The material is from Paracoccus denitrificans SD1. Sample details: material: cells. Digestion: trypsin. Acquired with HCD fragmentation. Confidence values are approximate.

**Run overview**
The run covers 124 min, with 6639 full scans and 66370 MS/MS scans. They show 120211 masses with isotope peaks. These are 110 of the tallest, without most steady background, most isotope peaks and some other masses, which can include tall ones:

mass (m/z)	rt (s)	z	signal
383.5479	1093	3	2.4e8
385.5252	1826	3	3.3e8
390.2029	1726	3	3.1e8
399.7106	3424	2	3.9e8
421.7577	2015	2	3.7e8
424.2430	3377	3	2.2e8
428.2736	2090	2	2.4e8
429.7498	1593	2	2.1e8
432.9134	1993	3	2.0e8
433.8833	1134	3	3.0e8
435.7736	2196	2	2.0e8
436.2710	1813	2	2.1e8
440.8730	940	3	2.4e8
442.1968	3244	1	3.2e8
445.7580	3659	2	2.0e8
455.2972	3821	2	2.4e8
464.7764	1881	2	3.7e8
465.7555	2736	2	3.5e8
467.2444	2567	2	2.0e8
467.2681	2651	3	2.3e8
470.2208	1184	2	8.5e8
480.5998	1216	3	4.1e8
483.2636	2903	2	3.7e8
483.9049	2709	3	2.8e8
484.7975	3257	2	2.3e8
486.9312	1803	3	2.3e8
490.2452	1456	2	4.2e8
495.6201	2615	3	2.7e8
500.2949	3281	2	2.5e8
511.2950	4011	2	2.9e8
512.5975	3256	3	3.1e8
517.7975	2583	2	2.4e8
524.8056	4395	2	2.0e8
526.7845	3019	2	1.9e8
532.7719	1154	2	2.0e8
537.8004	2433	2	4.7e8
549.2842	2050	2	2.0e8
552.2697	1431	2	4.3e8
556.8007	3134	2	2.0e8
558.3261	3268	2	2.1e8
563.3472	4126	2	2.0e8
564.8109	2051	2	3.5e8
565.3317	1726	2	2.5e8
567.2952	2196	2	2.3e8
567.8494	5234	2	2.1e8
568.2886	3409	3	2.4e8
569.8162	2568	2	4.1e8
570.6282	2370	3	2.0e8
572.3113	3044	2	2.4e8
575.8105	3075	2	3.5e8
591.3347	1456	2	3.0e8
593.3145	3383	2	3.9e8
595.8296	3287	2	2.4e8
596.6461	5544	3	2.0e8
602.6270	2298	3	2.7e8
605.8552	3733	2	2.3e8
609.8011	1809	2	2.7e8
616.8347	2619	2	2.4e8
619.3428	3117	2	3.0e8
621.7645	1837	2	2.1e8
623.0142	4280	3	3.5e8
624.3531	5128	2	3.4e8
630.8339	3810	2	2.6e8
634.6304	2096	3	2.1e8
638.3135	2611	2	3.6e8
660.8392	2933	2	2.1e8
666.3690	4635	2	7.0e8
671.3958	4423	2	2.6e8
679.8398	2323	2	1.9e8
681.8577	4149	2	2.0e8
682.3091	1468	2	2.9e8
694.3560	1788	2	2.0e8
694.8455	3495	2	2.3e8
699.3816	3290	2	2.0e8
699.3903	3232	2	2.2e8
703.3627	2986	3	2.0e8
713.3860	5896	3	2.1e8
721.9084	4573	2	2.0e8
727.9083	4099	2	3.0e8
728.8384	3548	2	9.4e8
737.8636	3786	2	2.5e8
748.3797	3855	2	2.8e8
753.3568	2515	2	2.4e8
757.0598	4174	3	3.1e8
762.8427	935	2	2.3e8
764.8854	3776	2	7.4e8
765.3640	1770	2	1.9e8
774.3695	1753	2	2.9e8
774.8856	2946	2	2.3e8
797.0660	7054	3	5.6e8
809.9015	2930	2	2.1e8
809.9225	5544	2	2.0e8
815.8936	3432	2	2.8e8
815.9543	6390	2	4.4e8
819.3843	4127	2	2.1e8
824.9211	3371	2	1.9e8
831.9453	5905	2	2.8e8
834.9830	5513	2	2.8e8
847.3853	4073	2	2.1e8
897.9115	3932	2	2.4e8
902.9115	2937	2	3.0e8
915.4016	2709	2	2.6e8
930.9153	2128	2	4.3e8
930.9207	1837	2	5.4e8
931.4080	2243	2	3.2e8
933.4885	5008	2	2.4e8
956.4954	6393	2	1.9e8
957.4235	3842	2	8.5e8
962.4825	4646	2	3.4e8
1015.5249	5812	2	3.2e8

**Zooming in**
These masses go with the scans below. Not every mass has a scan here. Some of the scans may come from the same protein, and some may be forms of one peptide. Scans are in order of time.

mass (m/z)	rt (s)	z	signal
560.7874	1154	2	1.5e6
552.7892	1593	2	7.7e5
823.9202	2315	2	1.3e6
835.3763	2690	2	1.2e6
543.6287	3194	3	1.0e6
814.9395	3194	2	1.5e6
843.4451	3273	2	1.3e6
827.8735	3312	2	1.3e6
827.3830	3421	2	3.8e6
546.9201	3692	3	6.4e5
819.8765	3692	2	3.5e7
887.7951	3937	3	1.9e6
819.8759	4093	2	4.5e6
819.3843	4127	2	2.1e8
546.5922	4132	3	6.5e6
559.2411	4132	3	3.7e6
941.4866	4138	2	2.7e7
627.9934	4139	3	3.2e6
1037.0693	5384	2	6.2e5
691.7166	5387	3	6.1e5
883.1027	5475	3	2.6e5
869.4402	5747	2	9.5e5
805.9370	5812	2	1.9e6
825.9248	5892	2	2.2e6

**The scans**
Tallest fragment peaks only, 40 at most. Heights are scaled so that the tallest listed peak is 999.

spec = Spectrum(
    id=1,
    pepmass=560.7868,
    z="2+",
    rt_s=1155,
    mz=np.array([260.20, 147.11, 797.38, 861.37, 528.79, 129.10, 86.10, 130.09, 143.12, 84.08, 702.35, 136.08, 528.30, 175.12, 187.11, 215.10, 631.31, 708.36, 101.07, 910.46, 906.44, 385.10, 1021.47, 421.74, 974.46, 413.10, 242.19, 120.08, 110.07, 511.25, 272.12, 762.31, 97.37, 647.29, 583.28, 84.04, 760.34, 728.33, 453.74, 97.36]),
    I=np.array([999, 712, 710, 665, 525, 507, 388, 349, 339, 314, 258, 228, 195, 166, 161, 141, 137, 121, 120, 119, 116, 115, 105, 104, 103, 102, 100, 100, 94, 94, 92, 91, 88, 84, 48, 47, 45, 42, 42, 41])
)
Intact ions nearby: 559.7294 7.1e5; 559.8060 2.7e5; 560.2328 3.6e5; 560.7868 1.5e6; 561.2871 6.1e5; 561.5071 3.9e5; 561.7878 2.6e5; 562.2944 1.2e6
Potential peptides:
- VDM[Oxidation]IRDDIK (prob. 99%)
Fragment matches:
m/z 260.20: y2
m/z 147.11: y1
m/z 797.38: b7-CH4SO
m/z 861.37: b7
m/z 528.79: precursor-CH4SO 2+
m/z 129.10: y1-H2O
m/z 86.10: imm L/I
m/z 130.09: y1-NH3
m/z 84.08: imm K-NH3
m/z 187.11: a2
m/z 215.10: b2
m/z 910.46: b8-CH4SO
m/z 421.74: y7-CH4SO 2+
m/z 974.46: b8
m/z 242.19: y2-H2O
m/z 511.25: y8 2+
m/z 728.33: b6-H2O
m/z 453.74: y7 2+
Probable co-eluting peptide: VDGFAAQQER, charge 2, m/z 560.77; its peaks: y1 175.12, b3 272.12, y5 631.31, y6 702.35, y8 906.44, y9 1021.47

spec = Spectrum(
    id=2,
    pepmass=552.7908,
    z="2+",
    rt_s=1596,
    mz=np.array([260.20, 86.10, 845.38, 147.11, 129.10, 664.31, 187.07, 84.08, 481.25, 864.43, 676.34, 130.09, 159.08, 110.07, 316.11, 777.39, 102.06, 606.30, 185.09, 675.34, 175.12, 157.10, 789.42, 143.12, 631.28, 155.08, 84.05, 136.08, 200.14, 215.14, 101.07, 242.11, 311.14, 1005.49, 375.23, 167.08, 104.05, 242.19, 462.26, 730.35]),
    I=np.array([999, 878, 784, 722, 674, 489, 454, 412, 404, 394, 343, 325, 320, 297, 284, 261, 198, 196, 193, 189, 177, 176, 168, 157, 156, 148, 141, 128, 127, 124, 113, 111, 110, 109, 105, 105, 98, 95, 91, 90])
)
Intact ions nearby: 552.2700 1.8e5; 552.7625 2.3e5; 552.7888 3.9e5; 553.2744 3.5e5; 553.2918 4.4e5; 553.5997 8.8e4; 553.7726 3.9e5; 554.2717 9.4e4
Compared with scan 1, the neutral mass is about 15.99 Da lighter. The peaks in common include scan 1's y1 and y2. Moved by the same mass: that scan's b7 to 845.38.
Potential peptides:
- VDMIRDDIK (prob. 98%)
Fragment matches:
m/z 260.20: y2
m/z 86.10: imm L/I
m/z 845.38: b7
m/z 147.11: y1
m/z 129.10: y1-H2O
m/z 84.08: imm K-NH3
m/z 130.09: y1-NH3
m/z 104.05: imm M
m/z 242.19: y2-H2O
m/z 730.35: b6

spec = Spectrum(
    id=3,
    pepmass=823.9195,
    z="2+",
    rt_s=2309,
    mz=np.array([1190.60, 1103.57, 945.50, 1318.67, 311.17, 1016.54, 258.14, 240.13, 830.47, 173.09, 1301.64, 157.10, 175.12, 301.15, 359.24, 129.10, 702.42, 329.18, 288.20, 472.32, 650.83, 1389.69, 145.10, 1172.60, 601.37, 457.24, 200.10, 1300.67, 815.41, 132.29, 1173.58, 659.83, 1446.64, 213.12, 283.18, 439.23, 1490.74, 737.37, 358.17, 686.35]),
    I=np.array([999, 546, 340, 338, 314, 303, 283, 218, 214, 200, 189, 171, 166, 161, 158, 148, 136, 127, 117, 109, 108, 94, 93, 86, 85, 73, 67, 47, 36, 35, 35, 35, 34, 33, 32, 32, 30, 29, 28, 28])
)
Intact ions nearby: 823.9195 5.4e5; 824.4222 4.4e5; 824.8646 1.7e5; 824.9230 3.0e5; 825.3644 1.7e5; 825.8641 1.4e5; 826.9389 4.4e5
Potential peptides:
- GVTAQSSADQTELALR (prob. 99%)
Fragment matches:
m/z 1190.60: y11
m/z 1103.57: y10
m/z 945.50: y8
m/z 1318.67: y12
m/z 311.17: b4-H2O
m/z 1016.54: y9
m/z 258.14: b3
m/z 240.13: b3-H2O
m/z 830.47: y7
m/z 173.09: internal TA
m/z 1301.64: y12-NH3
m/z 157.10: b2
m/z 175.12: y1
m/z 301.15: internal TAQ
m/z 359.24: y3
m/z 129.10: a2
m/z 702.42: y6
m/z 329.18: b4
m/z 288.20: y2
m/z 472.32: y4
m/z 650.83: y12-H2O 2+
m/z 1389.69: y13
m/z 145.10: internal TA-CO
m/z 1172.60: y11-H2O
m/z 601.37: y5
m/z 457.24: b5
m/z 200.10: internal AQ
m/z 815.41: precursor-NH3 2+
m/z 1173.58: y11-NH3
m/z 659.83: y12 2+
m/z 439.23: b5-H2O
m/z 1490.74: y14
m/z 737.37: y14-NH3 2+
m/z 686.35: y13-H2O 2+

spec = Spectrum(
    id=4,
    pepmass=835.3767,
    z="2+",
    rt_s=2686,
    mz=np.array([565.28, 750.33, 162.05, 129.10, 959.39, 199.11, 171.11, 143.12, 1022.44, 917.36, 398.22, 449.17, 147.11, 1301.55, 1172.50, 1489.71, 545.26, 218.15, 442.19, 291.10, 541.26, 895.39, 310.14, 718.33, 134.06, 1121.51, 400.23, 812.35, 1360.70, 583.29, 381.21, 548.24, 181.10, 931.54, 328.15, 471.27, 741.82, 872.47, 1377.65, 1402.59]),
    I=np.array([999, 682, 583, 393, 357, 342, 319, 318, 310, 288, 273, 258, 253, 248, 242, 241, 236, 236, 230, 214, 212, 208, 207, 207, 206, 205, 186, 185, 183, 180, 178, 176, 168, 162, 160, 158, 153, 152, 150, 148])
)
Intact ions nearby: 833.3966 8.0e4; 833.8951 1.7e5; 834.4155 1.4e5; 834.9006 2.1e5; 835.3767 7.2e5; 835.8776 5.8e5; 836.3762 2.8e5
Potential peptides:
- GLPTENVM[Oxidation]NDW[Oxidation]YAK (prob. 90%)
Fragment matches:
m/z 565.28: y4-H2O
m/z 750.33: y12 2+
m/z 129.10: y1-H2O
m/z 959.39: y7
m/z 171.11: b2
m/z 143.12: a2
m/z 147.11: y1
m/z 1301.55: y10
m/z 1172.50: y9
m/z 218.15: y2
m/z 442.19: internal PTEN
m/z 541.26: internal PTENV
m/z 310.14: internal PTE-H2O
m/z 718.33: y12-CH4SO 2+
m/z 812.35: y6
m/z 583.29: y4
m/z 381.21: y3
m/z 328.15: internal PTE
m/z 741.82: y12-NH3 2+
m/z 1402.59: y11

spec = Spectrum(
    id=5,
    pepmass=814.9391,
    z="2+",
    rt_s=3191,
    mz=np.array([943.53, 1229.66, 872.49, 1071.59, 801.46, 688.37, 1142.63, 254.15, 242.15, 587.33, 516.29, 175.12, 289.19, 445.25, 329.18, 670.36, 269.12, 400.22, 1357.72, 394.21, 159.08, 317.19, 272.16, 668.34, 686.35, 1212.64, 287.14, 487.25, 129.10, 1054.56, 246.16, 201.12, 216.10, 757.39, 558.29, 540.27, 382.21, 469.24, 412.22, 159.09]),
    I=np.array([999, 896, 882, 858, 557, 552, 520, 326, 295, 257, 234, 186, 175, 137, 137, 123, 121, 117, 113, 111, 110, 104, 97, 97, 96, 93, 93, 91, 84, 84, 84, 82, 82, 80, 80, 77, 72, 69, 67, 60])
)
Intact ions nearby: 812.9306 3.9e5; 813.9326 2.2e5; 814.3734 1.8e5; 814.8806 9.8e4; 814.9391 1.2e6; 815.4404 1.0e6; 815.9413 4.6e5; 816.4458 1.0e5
Potential peptides:
- ASLQSAQAALTAAQAAR (prob. 99%)
Fragment matches:
m/z 943.53: y10
m/z 1229.66: y13
m/z 872.49: y9
m/z 1071.59: y11
m/z 801.46: y8
m/z 688.37: y7
m/z 1142.63: y12
m/z 254.15: b3-H2O
m/z 242.15: internal LQ
m/z 587.33: y6
m/z 516.29: y5
m/z 175.12: y1
m/z 445.25: y4
m/z 329.18: internal SLQ
m/z 670.36: y7-H2O
m/z 269.12: internal QSA-H2O
m/z 400.22: b4
m/z 1357.72: y14
m/z 159.08: b2
m/z 317.19: y3
m/z 272.16: b3
m/z 668.34: b7-H2O
m/z 686.35: b7
m/z 1212.64: y13-NH3
m/z 287.14: internal QSA
m/z 487.25: b5
m/z 1054.56: y11-NH3
m/z 246.16: y2
m/z 201.12: internal SL
m/z 216.10: internal QS
m/z 757.39: b8
m/z 558.29: b6
m/z 540.27: b6-H2O
m/z 382.21: b4-H2O
m/z 469.24: b5-H2O

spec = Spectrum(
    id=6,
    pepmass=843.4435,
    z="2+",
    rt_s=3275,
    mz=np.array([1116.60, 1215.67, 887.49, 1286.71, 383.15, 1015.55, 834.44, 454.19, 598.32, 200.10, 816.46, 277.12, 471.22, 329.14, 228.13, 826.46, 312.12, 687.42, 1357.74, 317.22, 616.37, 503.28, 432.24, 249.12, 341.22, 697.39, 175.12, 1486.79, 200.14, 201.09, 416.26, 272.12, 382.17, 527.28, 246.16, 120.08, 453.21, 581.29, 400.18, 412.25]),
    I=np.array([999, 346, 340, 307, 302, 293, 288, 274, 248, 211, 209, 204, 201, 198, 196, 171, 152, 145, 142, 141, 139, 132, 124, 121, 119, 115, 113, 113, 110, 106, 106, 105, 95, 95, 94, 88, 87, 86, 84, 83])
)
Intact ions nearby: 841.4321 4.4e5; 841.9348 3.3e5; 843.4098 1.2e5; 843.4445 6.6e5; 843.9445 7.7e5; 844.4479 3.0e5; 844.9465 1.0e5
Potential peptides:
- QAEAAVTQAESAIAVAR (prob. 99%)
Fragment matches:
m/z 1116.60: y11
m/z 1215.67: y12
m/z 887.49: y9
m/z 1286.71: y13
m/z 383.15: b4-NH3
m/z 1015.55: y10
m/z 834.44: precursor-H2O 2+
m/z 454.19: b5-NH3
m/z 200.10: b2
m/z 816.46: y8
m/z 471.22: b5
m/z 329.14: b3
m/z 312.12: b3-NH3
m/z 687.42: y7
m/z 1357.74: y14
m/z 175.12: y1
m/z 1486.79: y15
m/z 201.09: internal AE
m/z 416.26: y4
m/z 272.12: internal AEA
m/z 382.17: b4-H2O
m/z 246.16: y2
m/z 453.21: b5-H2O
m/z 400.18: b4

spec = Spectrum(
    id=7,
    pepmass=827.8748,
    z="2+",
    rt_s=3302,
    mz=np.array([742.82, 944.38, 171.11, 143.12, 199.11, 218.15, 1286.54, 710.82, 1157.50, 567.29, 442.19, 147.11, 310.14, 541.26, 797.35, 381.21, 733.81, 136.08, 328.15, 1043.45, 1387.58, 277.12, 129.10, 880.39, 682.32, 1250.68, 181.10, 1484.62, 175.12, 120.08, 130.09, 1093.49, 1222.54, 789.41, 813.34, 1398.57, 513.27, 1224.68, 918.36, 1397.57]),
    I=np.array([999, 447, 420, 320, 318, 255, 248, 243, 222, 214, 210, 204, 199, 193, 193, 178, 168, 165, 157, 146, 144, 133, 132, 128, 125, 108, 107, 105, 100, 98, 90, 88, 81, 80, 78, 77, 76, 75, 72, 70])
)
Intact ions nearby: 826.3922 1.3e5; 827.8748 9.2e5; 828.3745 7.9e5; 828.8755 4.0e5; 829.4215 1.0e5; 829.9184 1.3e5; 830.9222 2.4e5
Compared with scan 4, this peptide measures about 15.00 Da lighter. Recurring here: that scan's b2, y1, y2 and y3. Shifted by that mass: that scan's y6 to 797.35, y7 to 944.38, y9 to 1157.50, y10 to 1286.54, y11 to 1387.58.
Potential peptides:
- GLPTENVM[Oxidation]N[Deamidated]DWYAK (prob. 99%)
Fragment matches:
m/z 742.82: y12 2+
m/z 944.38: y7
m/z 171.11: b2
m/z 143.12: a2
m/z 199.11: internal PT
m/z 218.15: y2
m/z 1286.54: y10
m/z 710.82: y12-CH4SO 2+
m/z 1157.50: y9
m/z 567.29: y4
m/z 442.19: internal PTEN
m/z 147.11: y1
m/z 310.14: internal PTE-H2O
m/z 541.26: internal PTENV
m/z 797.35: y6
m/z 381.21: y3
m/z 733.81: y12-H2O 2+
m/z 136.08: imm Y
m/z 328.15: internal PTE
m/z 1043.45: y8
m/z 1387.58: y11
m/z 129.10: y1-H2O
m/z 880.39: y7-CH4SO
m/z 682.32: y5
m/z 181.10: internal PT-H2O
m/z 130.09: y1-NH3
m/z 1093.49: y9-CH4SO
m/z 1222.54: y10-CH4SO

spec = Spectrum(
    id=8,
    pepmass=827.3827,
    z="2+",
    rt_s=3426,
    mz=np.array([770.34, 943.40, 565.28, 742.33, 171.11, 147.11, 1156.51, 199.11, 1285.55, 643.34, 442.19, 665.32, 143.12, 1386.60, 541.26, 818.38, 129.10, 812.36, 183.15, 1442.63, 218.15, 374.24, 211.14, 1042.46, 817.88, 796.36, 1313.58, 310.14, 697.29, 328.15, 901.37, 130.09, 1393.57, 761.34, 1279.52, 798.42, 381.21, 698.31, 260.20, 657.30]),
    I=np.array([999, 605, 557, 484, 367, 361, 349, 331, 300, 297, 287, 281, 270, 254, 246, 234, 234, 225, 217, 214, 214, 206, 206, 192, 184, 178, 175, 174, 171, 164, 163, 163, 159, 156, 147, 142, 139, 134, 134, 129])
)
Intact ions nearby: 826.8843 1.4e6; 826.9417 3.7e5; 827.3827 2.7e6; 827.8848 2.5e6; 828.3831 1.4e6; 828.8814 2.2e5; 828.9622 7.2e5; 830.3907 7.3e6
Relative to scan 4, this peptide measures about 15.99 Da lighter. Shared peaks include that scan's b2, y1, y2 and y3. Shifted by that mass: that scan's y6 to 796.36, y7 to 943.40, y9 to 1156.51, y10 to 1285.55, y11 to 1386.60.
Potential peptides:
- GLPTENVM[Oxidation]NDWYAK (prob. 95%)
Fragment matches:
m/z 943.40: y7
m/z 742.33: y12 2+
m/z 171.11: b2
m/z 147.11: y1
m/z 1156.51: y9
m/z 1285.55: y10
m/z 442.19: internal PTEN
m/z 143.12: a2
m/z 1386.60: y11
m/z 541.26: internal PTENV
m/z 818.38: precursor-H2O 2+
m/z 129.10: y1-H2O
m/z 218.15: y2
m/z 1042.46: y8
m/z 796.36: y6
m/z 310.14: internal PTE-H2O
m/z 328.15: internal PTE
m/z 130.09: y1-NH3
m/z 381.21: y3

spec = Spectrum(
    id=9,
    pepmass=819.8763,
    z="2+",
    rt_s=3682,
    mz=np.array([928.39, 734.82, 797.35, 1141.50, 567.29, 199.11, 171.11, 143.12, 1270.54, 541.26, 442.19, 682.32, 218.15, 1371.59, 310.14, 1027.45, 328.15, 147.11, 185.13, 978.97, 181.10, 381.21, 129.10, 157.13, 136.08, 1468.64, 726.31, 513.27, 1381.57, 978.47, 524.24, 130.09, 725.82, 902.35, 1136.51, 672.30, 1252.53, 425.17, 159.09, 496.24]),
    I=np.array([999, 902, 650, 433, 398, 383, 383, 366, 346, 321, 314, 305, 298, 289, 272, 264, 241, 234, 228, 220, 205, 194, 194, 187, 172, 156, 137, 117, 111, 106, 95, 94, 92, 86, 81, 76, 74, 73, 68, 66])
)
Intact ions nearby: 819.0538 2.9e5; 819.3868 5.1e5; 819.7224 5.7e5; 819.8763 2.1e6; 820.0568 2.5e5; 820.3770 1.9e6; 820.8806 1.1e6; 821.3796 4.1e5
Relative to scan 7, the neutral mass is about 16.00 Da lighter. Recurring here: scan 7's b2, y1, y2, y3, y4, y5 and y6. Shifted by that mass: that scan's y7 to 928.39, y8 to 1027.45, y9 to 1141.50, y10 to 1270.54, y11 to 1371.59.
Potential peptides:
- GLPTENVMN[Deamidated]DWYAK (prob. 99%)
Fragment matches:
m/z 928.39: y7
m/z 734.82: y12 2+
m/z 797.35: y6
m/z 1141.50: y9
m/z 567.29: y4
m/z 199.11: internal PT
m/z 171.11: b2
m/z 143.12: a2
m/z 1270.54: y10
m/z 541.26: internal PTENV
m/z 442.19: internal PTEN
m/z 682.32: y5
m/z 218.15: y2
m/z 1371.59: y11
m/z 310.14: internal PTE-H2O
m/z 1027.45: y8
m/z 328.15: internal PTE
m/z 147.11: y1
m/z 181.10: internal PT-H2O
m/z 381.21: y3
m/z 129.10: y1-H2O
m/z 136.08: imm Y
m/z 1468.64: y12
m/z 726.31: y12-NH3 2+
m/z 130.09: y1-NH3
m/z 725.82: y12-H2O 2+
m/z 672.30: internal PTENVM
m/z 1252.53: y10-H2O
m/z 159.09: imm W

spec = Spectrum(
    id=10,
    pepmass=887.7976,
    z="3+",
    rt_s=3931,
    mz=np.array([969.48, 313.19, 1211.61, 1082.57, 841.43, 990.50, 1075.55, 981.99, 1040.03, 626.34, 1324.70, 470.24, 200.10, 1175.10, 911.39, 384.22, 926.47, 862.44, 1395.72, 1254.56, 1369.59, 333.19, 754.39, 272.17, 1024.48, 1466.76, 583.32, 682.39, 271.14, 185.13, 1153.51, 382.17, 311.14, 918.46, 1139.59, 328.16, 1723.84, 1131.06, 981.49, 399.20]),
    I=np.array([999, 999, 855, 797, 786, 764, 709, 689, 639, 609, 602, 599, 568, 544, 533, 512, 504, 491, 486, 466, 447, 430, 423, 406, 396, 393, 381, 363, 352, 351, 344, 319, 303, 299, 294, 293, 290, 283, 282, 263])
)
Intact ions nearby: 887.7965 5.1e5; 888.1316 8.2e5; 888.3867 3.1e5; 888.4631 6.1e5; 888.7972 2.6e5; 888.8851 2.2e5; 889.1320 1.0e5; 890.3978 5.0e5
Potential peptides:
- LAQAQAVQQGAEAALEIQSQGVHSAR (prob. 99%)
Fragment matches:
m/z 969.48: y9
m/z 313.19: b3
m/z 1211.61: y11
m/z 1082.57: y10
m/z 841.43: y8
m/z 990.50: y19 2+
m/z 1075.55: y21 2+
m/z 981.99: y19-NH3 2+
m/z 1040.03: y20 2+
m/z 626.34: y6
m/z 1324.70: y12
m/z 470.24: y4
m/z 200.10: internal AQ
m/z 1175.10: y23 2+
m/z 384.22: b4
m/z 926.47: y18 2+
m/z 862.44: y17 2+
m/z 1395.72: y13
m/z 333.19: y3
m/z 754.39: y7
m/z 1466.76: y14
m/z 583.32: b6
m/z 682.39: b7
m/z 271.14: internal AQA
m/z 185.13: b2
m/z 1139.59: y22 2+
m/z 328.16: internal QAQ
m/z 1131.06: y22-NH3 2+
m/z 981.49: y19-H2O 2+
m/z 399.20: internal AQAQ

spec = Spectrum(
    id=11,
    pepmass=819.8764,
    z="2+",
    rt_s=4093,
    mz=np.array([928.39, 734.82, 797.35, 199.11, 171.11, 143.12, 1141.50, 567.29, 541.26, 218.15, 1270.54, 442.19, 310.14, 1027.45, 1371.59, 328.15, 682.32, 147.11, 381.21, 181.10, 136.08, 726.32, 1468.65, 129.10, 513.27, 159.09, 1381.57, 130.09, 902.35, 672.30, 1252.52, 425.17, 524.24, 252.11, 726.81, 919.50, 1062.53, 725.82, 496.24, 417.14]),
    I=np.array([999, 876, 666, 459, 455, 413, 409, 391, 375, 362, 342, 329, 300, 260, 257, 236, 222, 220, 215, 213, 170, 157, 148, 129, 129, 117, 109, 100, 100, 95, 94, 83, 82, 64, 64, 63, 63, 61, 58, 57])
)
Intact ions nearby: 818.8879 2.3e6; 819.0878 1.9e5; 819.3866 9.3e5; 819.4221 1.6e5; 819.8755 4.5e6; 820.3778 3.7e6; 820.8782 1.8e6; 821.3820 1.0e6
The same precursor as scan 9, but 7 min later. The peaks in common include scan 9's y6, y7, y8, y9, y10, y11, y12 and y12 2+.
Potential peptides:
- GLPTENVMN[Deamidated]DWYAK (prob. 99%)
Fragment matches:
m/z 928.39: y7
m/z 734.82: y12 2+
m/z 797.35: y6
m/z 199.11: internal PT
m/z 171.11: b2
m/z 143.12: a2
m/z 1141.50: y9
m/z 567.29: y4
m/z 541.26: internal PTENV
m/z 218.15: y2
m/z 1270.54: y10
m/z 442.19: internal PTEN
m/z 310.14: internal PTE-H2O
m/z 1027.45: y8
m/z 1371.59: y11
m/z 328.15: internal PTE
m/z 682.32: y5
m/z 147.11: y1
m/z 381.21: y3
m/z 181.10: internal PT-H2O
m/z 136.08: imm Y
m/z 726.32: y12-NH3 2+
m/z 1468.65: y12
m/z 129.10: y1-H2O
m/z 159.09: imm W
m/z 130.09: y1-NH3
m/z 672.30: internal PTENVM
m/z 1252.52: y10-H2O
m/z 725.82: y12-H2O 2+
m/z 417.14: internal N[Deamidated]DW

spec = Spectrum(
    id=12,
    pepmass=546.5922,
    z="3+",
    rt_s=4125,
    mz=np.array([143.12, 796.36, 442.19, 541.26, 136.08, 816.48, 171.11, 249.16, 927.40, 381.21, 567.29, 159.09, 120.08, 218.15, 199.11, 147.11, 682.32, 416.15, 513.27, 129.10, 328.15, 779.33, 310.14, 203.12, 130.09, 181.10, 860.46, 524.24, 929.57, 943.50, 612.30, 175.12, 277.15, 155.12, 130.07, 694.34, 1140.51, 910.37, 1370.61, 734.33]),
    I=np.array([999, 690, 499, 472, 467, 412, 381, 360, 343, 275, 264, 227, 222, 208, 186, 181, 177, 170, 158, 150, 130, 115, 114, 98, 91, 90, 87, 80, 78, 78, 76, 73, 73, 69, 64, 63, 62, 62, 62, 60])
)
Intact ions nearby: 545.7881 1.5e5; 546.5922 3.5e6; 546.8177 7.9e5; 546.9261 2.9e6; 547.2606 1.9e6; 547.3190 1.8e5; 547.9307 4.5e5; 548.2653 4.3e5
Against scan 9, this peptide measures about 0.98 Da lighter. Shared peaks include scan 9's b2, y1, y2, y3, y4 and y5. Shifted by that mass, divided by the ion's charge: that scan's y6 to 796.36, y7 to 927.40, y9 to 1140.51, y11 to 1370.61, y12 2+ to 734.33.
Potential peptides:
- GLPTENVMNDWYAK (prob. 99%)
Fragment matches:
m/z 143.12: a2
m/z 796.36: y6
m/z 442.19: internal PTEN
m/z 541.26: internal PTENV
m/z 136.08: imm Y
m/z 171.11: b2
m/z 927.40: y7
m/z 381.21: y3
m/z 567.29: y4
m/z 159.09: imm W
m/z 218.15: y2
m/z 199.11: internal PT
m/z 147.11: y1
m/z 682.32: y5
m/z 416.15: internal NDW
m/z 129.10: y1-H2O
m/z 328.15: internal PTE
m/z 779.33: y6-NH3
m/z 310.14: internal PTE-H2O
m/z 130.09: y1-NH3
m/z 181.10: internal PT-H2O
m/z 612.30: b6
m/z 694.34: b7-NH3
m/z 1140.51: y9
m/z 910.37: y7-NH3
m/z 1370.61: y11
m/z 734.33: y12 2+

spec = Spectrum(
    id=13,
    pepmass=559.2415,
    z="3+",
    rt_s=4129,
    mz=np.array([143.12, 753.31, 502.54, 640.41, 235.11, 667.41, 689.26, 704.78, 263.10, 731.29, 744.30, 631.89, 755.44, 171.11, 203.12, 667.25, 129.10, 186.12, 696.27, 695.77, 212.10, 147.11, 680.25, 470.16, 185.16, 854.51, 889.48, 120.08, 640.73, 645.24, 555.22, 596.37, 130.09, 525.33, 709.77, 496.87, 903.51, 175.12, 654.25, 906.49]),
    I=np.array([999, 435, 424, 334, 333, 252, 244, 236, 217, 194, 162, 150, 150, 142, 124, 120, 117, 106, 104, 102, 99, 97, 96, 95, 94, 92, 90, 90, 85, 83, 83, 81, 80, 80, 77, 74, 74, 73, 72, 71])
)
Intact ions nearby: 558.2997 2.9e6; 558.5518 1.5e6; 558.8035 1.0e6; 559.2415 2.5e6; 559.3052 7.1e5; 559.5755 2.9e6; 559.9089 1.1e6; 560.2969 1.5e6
Potential peptides:
- GLPTENVMNDWYAK + a calcium ion in place of two protons (+37.947 Da) (site open) (prob. 40%)
- another sequence or form (prob. 60%)
Fragment matches:
m/z 143.12: a2
m/z 753.31: y12 2+
m/z 502.54: y12 3+
m/z 704.78: y11 2+
m/z 744.30: y12-H2O 2+
m/z 171.11: b2
m/z 129.10: y1-H2O
m/z 696.27: y11-NH3 2+
m/z 695.77: y11-H2O 2+
m/z 147.11: y1
m/z 130.09: y1-NH3
m/z 654.25: y10 2+

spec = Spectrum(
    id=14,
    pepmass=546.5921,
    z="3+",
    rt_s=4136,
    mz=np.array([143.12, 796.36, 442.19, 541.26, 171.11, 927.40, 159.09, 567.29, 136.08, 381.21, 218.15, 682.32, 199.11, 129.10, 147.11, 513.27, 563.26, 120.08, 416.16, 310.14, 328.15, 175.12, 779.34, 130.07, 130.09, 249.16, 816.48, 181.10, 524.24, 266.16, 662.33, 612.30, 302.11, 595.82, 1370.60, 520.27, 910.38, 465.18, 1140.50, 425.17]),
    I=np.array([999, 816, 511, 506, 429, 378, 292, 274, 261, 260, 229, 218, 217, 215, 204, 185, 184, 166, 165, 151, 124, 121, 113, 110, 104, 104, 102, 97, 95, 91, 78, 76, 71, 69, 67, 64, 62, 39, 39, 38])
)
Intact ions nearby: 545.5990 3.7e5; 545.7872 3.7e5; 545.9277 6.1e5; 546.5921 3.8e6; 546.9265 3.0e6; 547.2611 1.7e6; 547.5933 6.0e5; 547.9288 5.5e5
Same precursor as scan 12 and at about the same time. Recurring here: scan 12's y2, y3, y4, y5, y6, y7, y9 and y11.
Potential peptides:
- GLPTENVMNDWYAK (prob. 99%)
Fragment matches:
m/z 143.12: a2
m/z 796.36: y6
m/z 442.19: internal PTEN
m/z 541.26: internal PTENV
m/z 171.11: b2
m/z 927.40: y7
m/z 159.09: imm W
m/z 567.29: y4
m/z 136.08: imm Y
m/z 381.21: y3
m/z 218.15: y2
m/z 682.32: y5
m/z 199.11: internal PT
m/z 129.10: y1-H2O
m/z 147.11: y1
m/z 416.16: internal NDW
m/z 310.14: internal PTE-H2O
m/z 328.15: internal PTE
m/z 779.34: y6-NH3
m/z 130.09: y1-NH3
m/z 181.10: internal PT-H2O
m/z 612.30: b6
m/z 302.11: internal DW
m/z 1370.60: y11
m/z 910.38: y7-NH3
m/z 465.18: internal DWY
m/z 1140.50: y9

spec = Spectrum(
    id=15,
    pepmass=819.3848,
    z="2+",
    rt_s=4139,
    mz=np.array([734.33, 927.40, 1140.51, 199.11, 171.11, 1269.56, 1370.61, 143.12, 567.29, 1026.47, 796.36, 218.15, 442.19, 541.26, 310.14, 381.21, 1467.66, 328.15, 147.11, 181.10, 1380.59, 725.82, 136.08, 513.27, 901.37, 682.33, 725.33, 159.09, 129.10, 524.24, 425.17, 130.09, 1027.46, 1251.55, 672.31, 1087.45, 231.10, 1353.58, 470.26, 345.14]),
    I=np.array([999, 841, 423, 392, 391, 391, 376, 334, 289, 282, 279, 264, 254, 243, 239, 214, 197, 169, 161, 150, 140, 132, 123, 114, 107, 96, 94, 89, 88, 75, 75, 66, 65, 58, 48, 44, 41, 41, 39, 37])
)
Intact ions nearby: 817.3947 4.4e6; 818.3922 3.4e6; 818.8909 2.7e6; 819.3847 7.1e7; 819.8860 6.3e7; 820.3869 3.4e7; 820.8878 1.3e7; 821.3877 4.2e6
The same neutral mass as scan 12, in a different charge state and at about the same time. Recurring here: scan 12's y3, y4, y5, y6, y7, y9, y11 and y12 2+.
Potential peptides:
- GLPTENVMNDWYAK (prob. 99%)
Fragment matches:
m/z 734.33: y12 2+
m/z 927.40: y7
m/z 1140.51: y9
m/z 199.11: internal PT
m/z 171.11: b2
m/z 1269.56: y10
m/z 1370.61: y11
m/z 143.12: a2
m/z 567.29: y4
m/z 1026.47: y8
m/z 796.36: y6
m/z 218.15: y2
m/z 442.19: internal PTEN
m/z 541.26: internal PTENV
m/z 310.14: internal PTE-H2O
m/z 381.21: y3
m/z 1467.66: y12
m/z 328.15: internal PTE
m/z 147.11: y1
m/z 181.10: internal PT-H2O
m/z 725.82: y12-NH3 2+
m/z 136.08: imm Y
m/z 682.33: y5
m/z 725.33: y12-H2O 2+
m/z 159.09: imm W
m/z 129.10: y1-H2O
m/z 130.09: y1-NH3
m/z 1251.55: y10-H2O
m/z 231.10: internal TE
m/z 1353.58: y11-NH3
m/z 345.14: internal TEN

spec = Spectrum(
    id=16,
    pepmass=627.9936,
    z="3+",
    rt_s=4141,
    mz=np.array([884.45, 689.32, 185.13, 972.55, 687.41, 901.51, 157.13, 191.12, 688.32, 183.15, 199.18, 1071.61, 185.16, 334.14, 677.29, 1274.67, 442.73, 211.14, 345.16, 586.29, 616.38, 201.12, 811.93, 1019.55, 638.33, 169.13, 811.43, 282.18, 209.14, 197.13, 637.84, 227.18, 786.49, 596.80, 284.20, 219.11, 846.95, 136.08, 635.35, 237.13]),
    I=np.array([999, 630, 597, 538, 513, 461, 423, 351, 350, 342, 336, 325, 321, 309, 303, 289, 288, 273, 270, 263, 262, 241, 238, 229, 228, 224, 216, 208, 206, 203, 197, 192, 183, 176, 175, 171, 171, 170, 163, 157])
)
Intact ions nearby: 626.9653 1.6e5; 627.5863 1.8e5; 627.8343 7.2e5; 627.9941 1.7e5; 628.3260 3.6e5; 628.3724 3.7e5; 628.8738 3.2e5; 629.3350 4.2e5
Potential peptides:
- ILAEDM[Oxidation]PLVPVYQYSK (prob. 90%)
Fragment matches:
m/z 884.45: y7
m/z 689.32: b6
m/z 688.32: y5
m/z 199.18: a2
m/z 442.73: y7 2+
m/z 227.18: b2
m/z 136.08: imm Y

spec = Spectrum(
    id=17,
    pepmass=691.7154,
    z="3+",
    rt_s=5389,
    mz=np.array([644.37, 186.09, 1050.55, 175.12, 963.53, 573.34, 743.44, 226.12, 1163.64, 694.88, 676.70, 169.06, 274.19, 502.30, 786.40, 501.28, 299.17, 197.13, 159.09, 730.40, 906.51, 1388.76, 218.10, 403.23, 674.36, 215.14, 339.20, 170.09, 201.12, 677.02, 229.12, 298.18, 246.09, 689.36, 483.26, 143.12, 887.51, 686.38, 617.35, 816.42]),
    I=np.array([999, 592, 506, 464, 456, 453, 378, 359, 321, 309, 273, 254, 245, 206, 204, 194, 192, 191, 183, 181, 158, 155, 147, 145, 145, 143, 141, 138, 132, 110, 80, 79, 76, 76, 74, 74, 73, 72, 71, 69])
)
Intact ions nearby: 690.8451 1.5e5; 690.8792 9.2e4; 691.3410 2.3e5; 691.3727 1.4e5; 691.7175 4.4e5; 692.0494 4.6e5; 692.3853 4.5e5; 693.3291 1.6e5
Potential peptides:
- GQLTTIAPQLSGYVAAVEVR (prob. 99%)
Fragment matches:
m/z 644.37: y6
m/z 186.09: b2
m/z 1050.55: y10
m/z 175.12: y1
m/z 963.53: y9
m/z 573.34: y5
m/z 743.44: y7
m/z 226.12: internal PQ
m/z 1163.64: y11
m/z 694.88: y13 2+
m/z 169.06: b2-NH3
m/z 274.19: y2
m/z 502.30: y4
m/z 299.17: b3
m/z 197.13: internal LT-H2O
m/z 730.40: y14 2+
m/z 906.51: y8
m/z 1388.76: y13
m/z 403.23: y3
m/z 215.14: internal LT
m/z 339.20: internal PQL
m/z 201.12: internal LS
m/z 229.12: internal VE
m/z 483.26: b5-H2O

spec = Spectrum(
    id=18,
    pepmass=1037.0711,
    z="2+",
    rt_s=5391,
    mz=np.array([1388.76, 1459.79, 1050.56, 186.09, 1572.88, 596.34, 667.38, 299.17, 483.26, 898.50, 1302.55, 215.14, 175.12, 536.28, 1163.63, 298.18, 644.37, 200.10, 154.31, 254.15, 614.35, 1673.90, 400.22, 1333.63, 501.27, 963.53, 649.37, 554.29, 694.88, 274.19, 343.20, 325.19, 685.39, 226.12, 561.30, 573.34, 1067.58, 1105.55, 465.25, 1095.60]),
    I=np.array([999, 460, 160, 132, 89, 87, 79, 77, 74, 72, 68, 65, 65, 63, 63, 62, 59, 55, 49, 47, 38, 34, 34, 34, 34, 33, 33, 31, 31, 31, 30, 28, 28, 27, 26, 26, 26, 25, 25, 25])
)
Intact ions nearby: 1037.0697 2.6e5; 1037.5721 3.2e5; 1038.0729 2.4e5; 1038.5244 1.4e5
Same neutral mass as scan 17, at another charge and at about the same time. Recurring here: scan 17's y2, y5, y6, y9, y10, y11, y13 and y13 2+.
Potential peptides:
- GQLTTIAPQLSGYVAAVEVR (prob. 99%)
Fragment matches:
m/z 1388.76: y13
m/z 1459.79: y14
m/z 1050.56: y10
m/z 186.09: b2
m/z 1572.88: y15
m/z 596.34: b6-H2O
m/z 667.38: b7-H2O
m/z 299.17: b3
m/z 483.26: b5-H2O
m/z 215.14: internal LT
m/z 175.12: y1
m/z 1163.63: y11
m/z 644.37: y6
m/z 614.35: b6
m/z 1673.90: y16
m/z 400.22: b4
m/z 501.27: b5
m/z 963.53: y9
m/z 694.88: y13 2+
m/z 274.19: y2
m/z 343.20: internal QLT
m/z 325.19: internal QLT-H2O
m/z 685.39: b7
m/z 226.12: internal PQ
m/z 573.34: y5

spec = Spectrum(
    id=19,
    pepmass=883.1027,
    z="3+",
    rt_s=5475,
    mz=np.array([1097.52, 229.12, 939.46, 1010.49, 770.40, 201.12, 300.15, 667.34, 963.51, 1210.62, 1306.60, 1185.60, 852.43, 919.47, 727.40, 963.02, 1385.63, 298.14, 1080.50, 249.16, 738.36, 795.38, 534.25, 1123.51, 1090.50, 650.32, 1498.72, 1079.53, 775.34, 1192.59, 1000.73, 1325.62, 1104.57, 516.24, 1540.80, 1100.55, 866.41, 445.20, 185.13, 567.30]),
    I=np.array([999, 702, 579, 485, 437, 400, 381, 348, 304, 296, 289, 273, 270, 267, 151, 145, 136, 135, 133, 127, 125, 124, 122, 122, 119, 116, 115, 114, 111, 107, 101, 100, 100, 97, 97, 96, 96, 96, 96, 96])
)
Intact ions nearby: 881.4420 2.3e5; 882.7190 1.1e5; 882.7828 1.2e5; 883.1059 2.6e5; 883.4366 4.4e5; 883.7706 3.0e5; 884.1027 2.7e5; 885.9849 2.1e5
Potential peptides:
- VEAFSPATASEFSLLSASNATGNFTK (prob. 90%)
Fragment matches:
m/z 1097.52: y11
m/z 229.12: b2
m/z 939.46: y9
m/z 1010.49: y10
m/z 770.40: y15-H2O 2+
m/z 201.12: a2
m/z 300.15: b3
m/z 667.34: y6
m/z 1210.62: y12
m/z 1306.60: b13-H2O
m/z 852.43: y8
m/z 1080.50: y11-NH3
m/z 738.36: y7
m/z 534.25: b5
m/z 1090.50: b11
m/z 650.32: y6-NH3
m/z 1192.59: y12-H2O
m/z 516.24: b5-H2O

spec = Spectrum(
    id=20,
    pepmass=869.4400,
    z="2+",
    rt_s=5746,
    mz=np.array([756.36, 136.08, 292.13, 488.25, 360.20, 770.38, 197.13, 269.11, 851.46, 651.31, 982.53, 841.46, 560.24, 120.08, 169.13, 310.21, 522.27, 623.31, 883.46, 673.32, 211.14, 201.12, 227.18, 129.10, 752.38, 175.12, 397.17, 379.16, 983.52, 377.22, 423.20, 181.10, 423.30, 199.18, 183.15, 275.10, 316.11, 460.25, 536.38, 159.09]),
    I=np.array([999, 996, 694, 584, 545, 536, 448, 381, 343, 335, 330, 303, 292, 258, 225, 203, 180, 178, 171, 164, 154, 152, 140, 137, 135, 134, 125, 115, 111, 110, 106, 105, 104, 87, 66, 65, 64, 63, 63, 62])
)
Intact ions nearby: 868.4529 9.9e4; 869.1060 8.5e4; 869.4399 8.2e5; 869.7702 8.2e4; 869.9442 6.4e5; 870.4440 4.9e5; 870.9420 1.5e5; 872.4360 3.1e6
Potential peptides:
- ILAEDMPLVPVYQYS (prob. 99%)
Fragment matches:
m/z 756.36: y6
m/z 136.08: imm Y
m/z 292.13: internal YQ
m/z 488.25: internal PVYQ
m/z 770.38: b7
m/z 197.13: internal VP
m/z 269.11: y2
m/z 651.31: internal PVYQY
m/z 982.53: b9
m/z 560.24: y4
m/z 169.13: internal VP-CO
m/z 310.21: internal PLV
m/z 883.46: b8
m/z 673.32: b6
m/z 211.14: internal PL
m/z 227.18: b2
m/z 397.17: y3
m/z 379.16: y3-H2O
m/z 199.18: a2
m/z 183.15: internal PL-CO
m/z 316.11: internal AED

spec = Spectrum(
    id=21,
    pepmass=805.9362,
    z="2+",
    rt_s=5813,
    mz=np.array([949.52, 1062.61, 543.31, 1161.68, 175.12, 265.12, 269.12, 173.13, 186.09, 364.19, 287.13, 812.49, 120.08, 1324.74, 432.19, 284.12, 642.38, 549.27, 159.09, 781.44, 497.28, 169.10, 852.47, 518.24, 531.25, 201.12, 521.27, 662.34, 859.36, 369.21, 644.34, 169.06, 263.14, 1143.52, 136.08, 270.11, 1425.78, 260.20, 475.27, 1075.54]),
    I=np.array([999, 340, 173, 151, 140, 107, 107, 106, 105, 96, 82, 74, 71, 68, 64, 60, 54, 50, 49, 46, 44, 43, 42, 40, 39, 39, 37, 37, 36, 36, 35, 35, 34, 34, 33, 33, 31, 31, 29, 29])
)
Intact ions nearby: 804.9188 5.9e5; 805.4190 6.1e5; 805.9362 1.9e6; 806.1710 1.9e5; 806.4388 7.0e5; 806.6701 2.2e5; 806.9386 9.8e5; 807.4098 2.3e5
Potential peptides:
- GQTYVLPAGAFFAIR (prob. 99%)
Fragment matches:
m/z 949.52: y9
m/z 1062.61: y10
m/z 1161.68: y11
m/z 175.12: y1
m/z 265.12: internal TY
m/z 269.12: b3-H2O
m/z 186.09: b2
m/z 364.19: internal TYV
m/z 287.13: b3
m/z 120.08: imm F
m/z 1324.74: y12
m/z 432.19: b4-H2O
m/z 549.27: b5
m/z 781.44: y7
m/z 169.10: internal PA
m/z 852.47: y8
m/z 531.25: b5-H2O
m/z 521.27: a5
m/z 644.34: b6-H2O
m/z 169.06: b2-NH3
m/z 263.14: internal YV
m/z 136.08: imm Y
m/z 270.11: b3-NH3
m/z 1425.78: y13
m/z 475.27: y9 2+

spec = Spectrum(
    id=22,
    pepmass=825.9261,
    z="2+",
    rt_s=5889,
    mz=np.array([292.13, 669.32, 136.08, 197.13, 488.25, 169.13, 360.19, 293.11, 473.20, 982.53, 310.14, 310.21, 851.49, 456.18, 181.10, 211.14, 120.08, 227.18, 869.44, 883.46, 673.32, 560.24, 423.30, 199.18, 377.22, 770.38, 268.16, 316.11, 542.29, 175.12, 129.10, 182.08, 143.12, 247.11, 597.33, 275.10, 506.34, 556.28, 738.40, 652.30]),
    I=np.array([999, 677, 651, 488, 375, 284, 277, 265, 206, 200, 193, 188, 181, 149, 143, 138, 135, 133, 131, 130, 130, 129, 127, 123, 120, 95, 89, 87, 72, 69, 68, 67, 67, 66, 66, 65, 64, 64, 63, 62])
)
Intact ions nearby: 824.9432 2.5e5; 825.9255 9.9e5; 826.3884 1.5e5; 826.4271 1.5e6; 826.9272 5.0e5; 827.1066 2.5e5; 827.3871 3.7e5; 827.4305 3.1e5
Against scan 20, the neutral mass is about 87.03 Da lighter. Recurring here: scan 20's b2, b6, b7, b8 and b9. Moved by the same mass: scan 20's y2 to 182.08 (y1 here), y3 to 310.14 (y2 here), y4 to 473.20 (y3 here), y6 to 669.32 (y5 here).
Potential peptides:
- ILAEDMPLVPVYQY (prob. 99%)
Fragment matches:
m/z 292.13: y2-H2O
m/z 669.32: y5
m/z 136.08: imm Y
m/z 197.13: internal VP
m/z 488.25: internal PVYQ
m/z 169.13: internal VP-CO
m/z 360.19: internal PVY
m/z 473.20: y3
m/z 982.53: b9
m/z 310.14: y2
m/z 310.21: internal PLV
m/z 456.18: y3-NH3
m/z 211.14: internal PL
m/z 227.18: b2
m/z 883.46: b8
m/z 673.32: b6
m/z 199.18: a2
m/z 770.38: b7
m/z 316.11: internal AED
m/z 542.29: b5
m/z 182.08: y1
m/z 506.34: internal PLVPV
m/z 652.30: y5-NH3

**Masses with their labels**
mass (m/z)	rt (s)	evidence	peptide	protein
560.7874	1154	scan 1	VDM[Oxidation]IRDDIK	Extracellular solute-binding protein, family 5 (A1B1N9)
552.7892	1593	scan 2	VDMIRDDIK	Extracellular solute-binding protein, family 5 (A1B1N9)
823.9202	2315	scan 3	GVTAQSSADQTELALR	Secretion protein HlyD family protein (A1B5G8)
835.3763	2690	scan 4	GLPTENVM[Oxidation]NDW[Oxidation]YAK	Extracellular solute-binding protein, family 5 (A1B1N9)
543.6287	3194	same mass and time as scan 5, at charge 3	ASLQSAQAALTAAQAAR	Secretion protein HlyD family protein (A1B5G8)
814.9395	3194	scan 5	ASLQSAQAALTAAQAAR	Secretion protein HlyD family protein (A1B5G8)
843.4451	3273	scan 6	QAEAAVTQAESAIAVAR	Secretion protein HlyD family protein (A1B5G8)
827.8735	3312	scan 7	GLPTENVM[Oxidation]N[Deamidated]DWYAK	Extracellular solute-binding protein, family 5 (A1B1N9)
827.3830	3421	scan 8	GLPTENVM[Oxidation]NDWYAK	Extracellular solute-binding protein, family 5 (A1B1N9)
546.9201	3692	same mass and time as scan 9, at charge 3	GLPTENVMN[Deamidated]DWYAK	Extracellular solute-binding protein, family 5 (A1B1N9)
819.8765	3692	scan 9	GLPTENVMN[Deamidated]DWYAK	Extracellular solute-binding protein, family 5 (A1B1N9)
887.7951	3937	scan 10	LAQAQAVQQGAEAALEIQSQGVHSAR	Secretion protein HlyD family protein (A1B5G8)
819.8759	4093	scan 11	GLPTENVMN[Deamidated]DWYAK	Extracellular solute-binding protein, family 5 (A1B1N9)
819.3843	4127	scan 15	GLPTENVMNDWYAK	Extracellular solute-binding protein, family 5 (A1B1N9)
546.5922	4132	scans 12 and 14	GLPTENVMNDWYAK	Extracellular solute-binding protein, family 5 (A1B1N9)
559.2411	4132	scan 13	GLPTENVMNDWYAK plus a calcium ion in place of two protons (+37.947 Da), site not determined (only a guess)	Extracellular solute-binding protein, family 5 (A1B1N9), if the peptide is right
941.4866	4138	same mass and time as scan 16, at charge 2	ILAEDM[Oxidation]PLVPVYQYSK	Extracellular solute-binding protein, family 5 (A1B1N9)
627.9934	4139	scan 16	ILAEDM[Oxidation]PLVPVYQYSK	Extracellular solute-binding protein, family 5 (A1B1N9)
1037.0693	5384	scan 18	GQLTTIAPQLSGYVAAVEVR	Secretion protein HlyD family protein (A1B5G8)
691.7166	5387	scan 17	GQLTTIAPQLSGYVAAVEVR	Secretion protein HlyD family protein (A1B5G8)
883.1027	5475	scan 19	VEAFSPATASEFSLLSASNATGNFTK	Secretion protein HlyD family protein (A1B5G8)
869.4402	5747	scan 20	ILAEDMPLVPVYQYS	Extracellular solute-binding protein, family 5 (A1B1N9)
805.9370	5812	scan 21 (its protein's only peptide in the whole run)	GQTYVLPAGAFFAIR	SnoaL-like domain-containing protein (A1B3X6) (rests on one peptide)
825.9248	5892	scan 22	ILAEDMPLVPVYQY	Extracellular solute-binding protein, family 5 (A1B1N9)

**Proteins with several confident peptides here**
- Scans 1, 2, 4, 7, 8, 9, 11, 12, 14, 15, 16, 20 and 22: 5 peptides of Extracellular solute-binding protein, family 5 (Pden_1328, A1B1N9). These scans cover residues 489-527 of its 534 residues. Scan 13 may belong here too.
- Scans 3, 5, 6, 10, 17, 18 and 19: 6 peptides of Secretion protein HlyD family protein (Pden_2675, A1B5G8). These scans cover residues 46-65, 88-130, 147-179 and 284-309 of its 360 residues.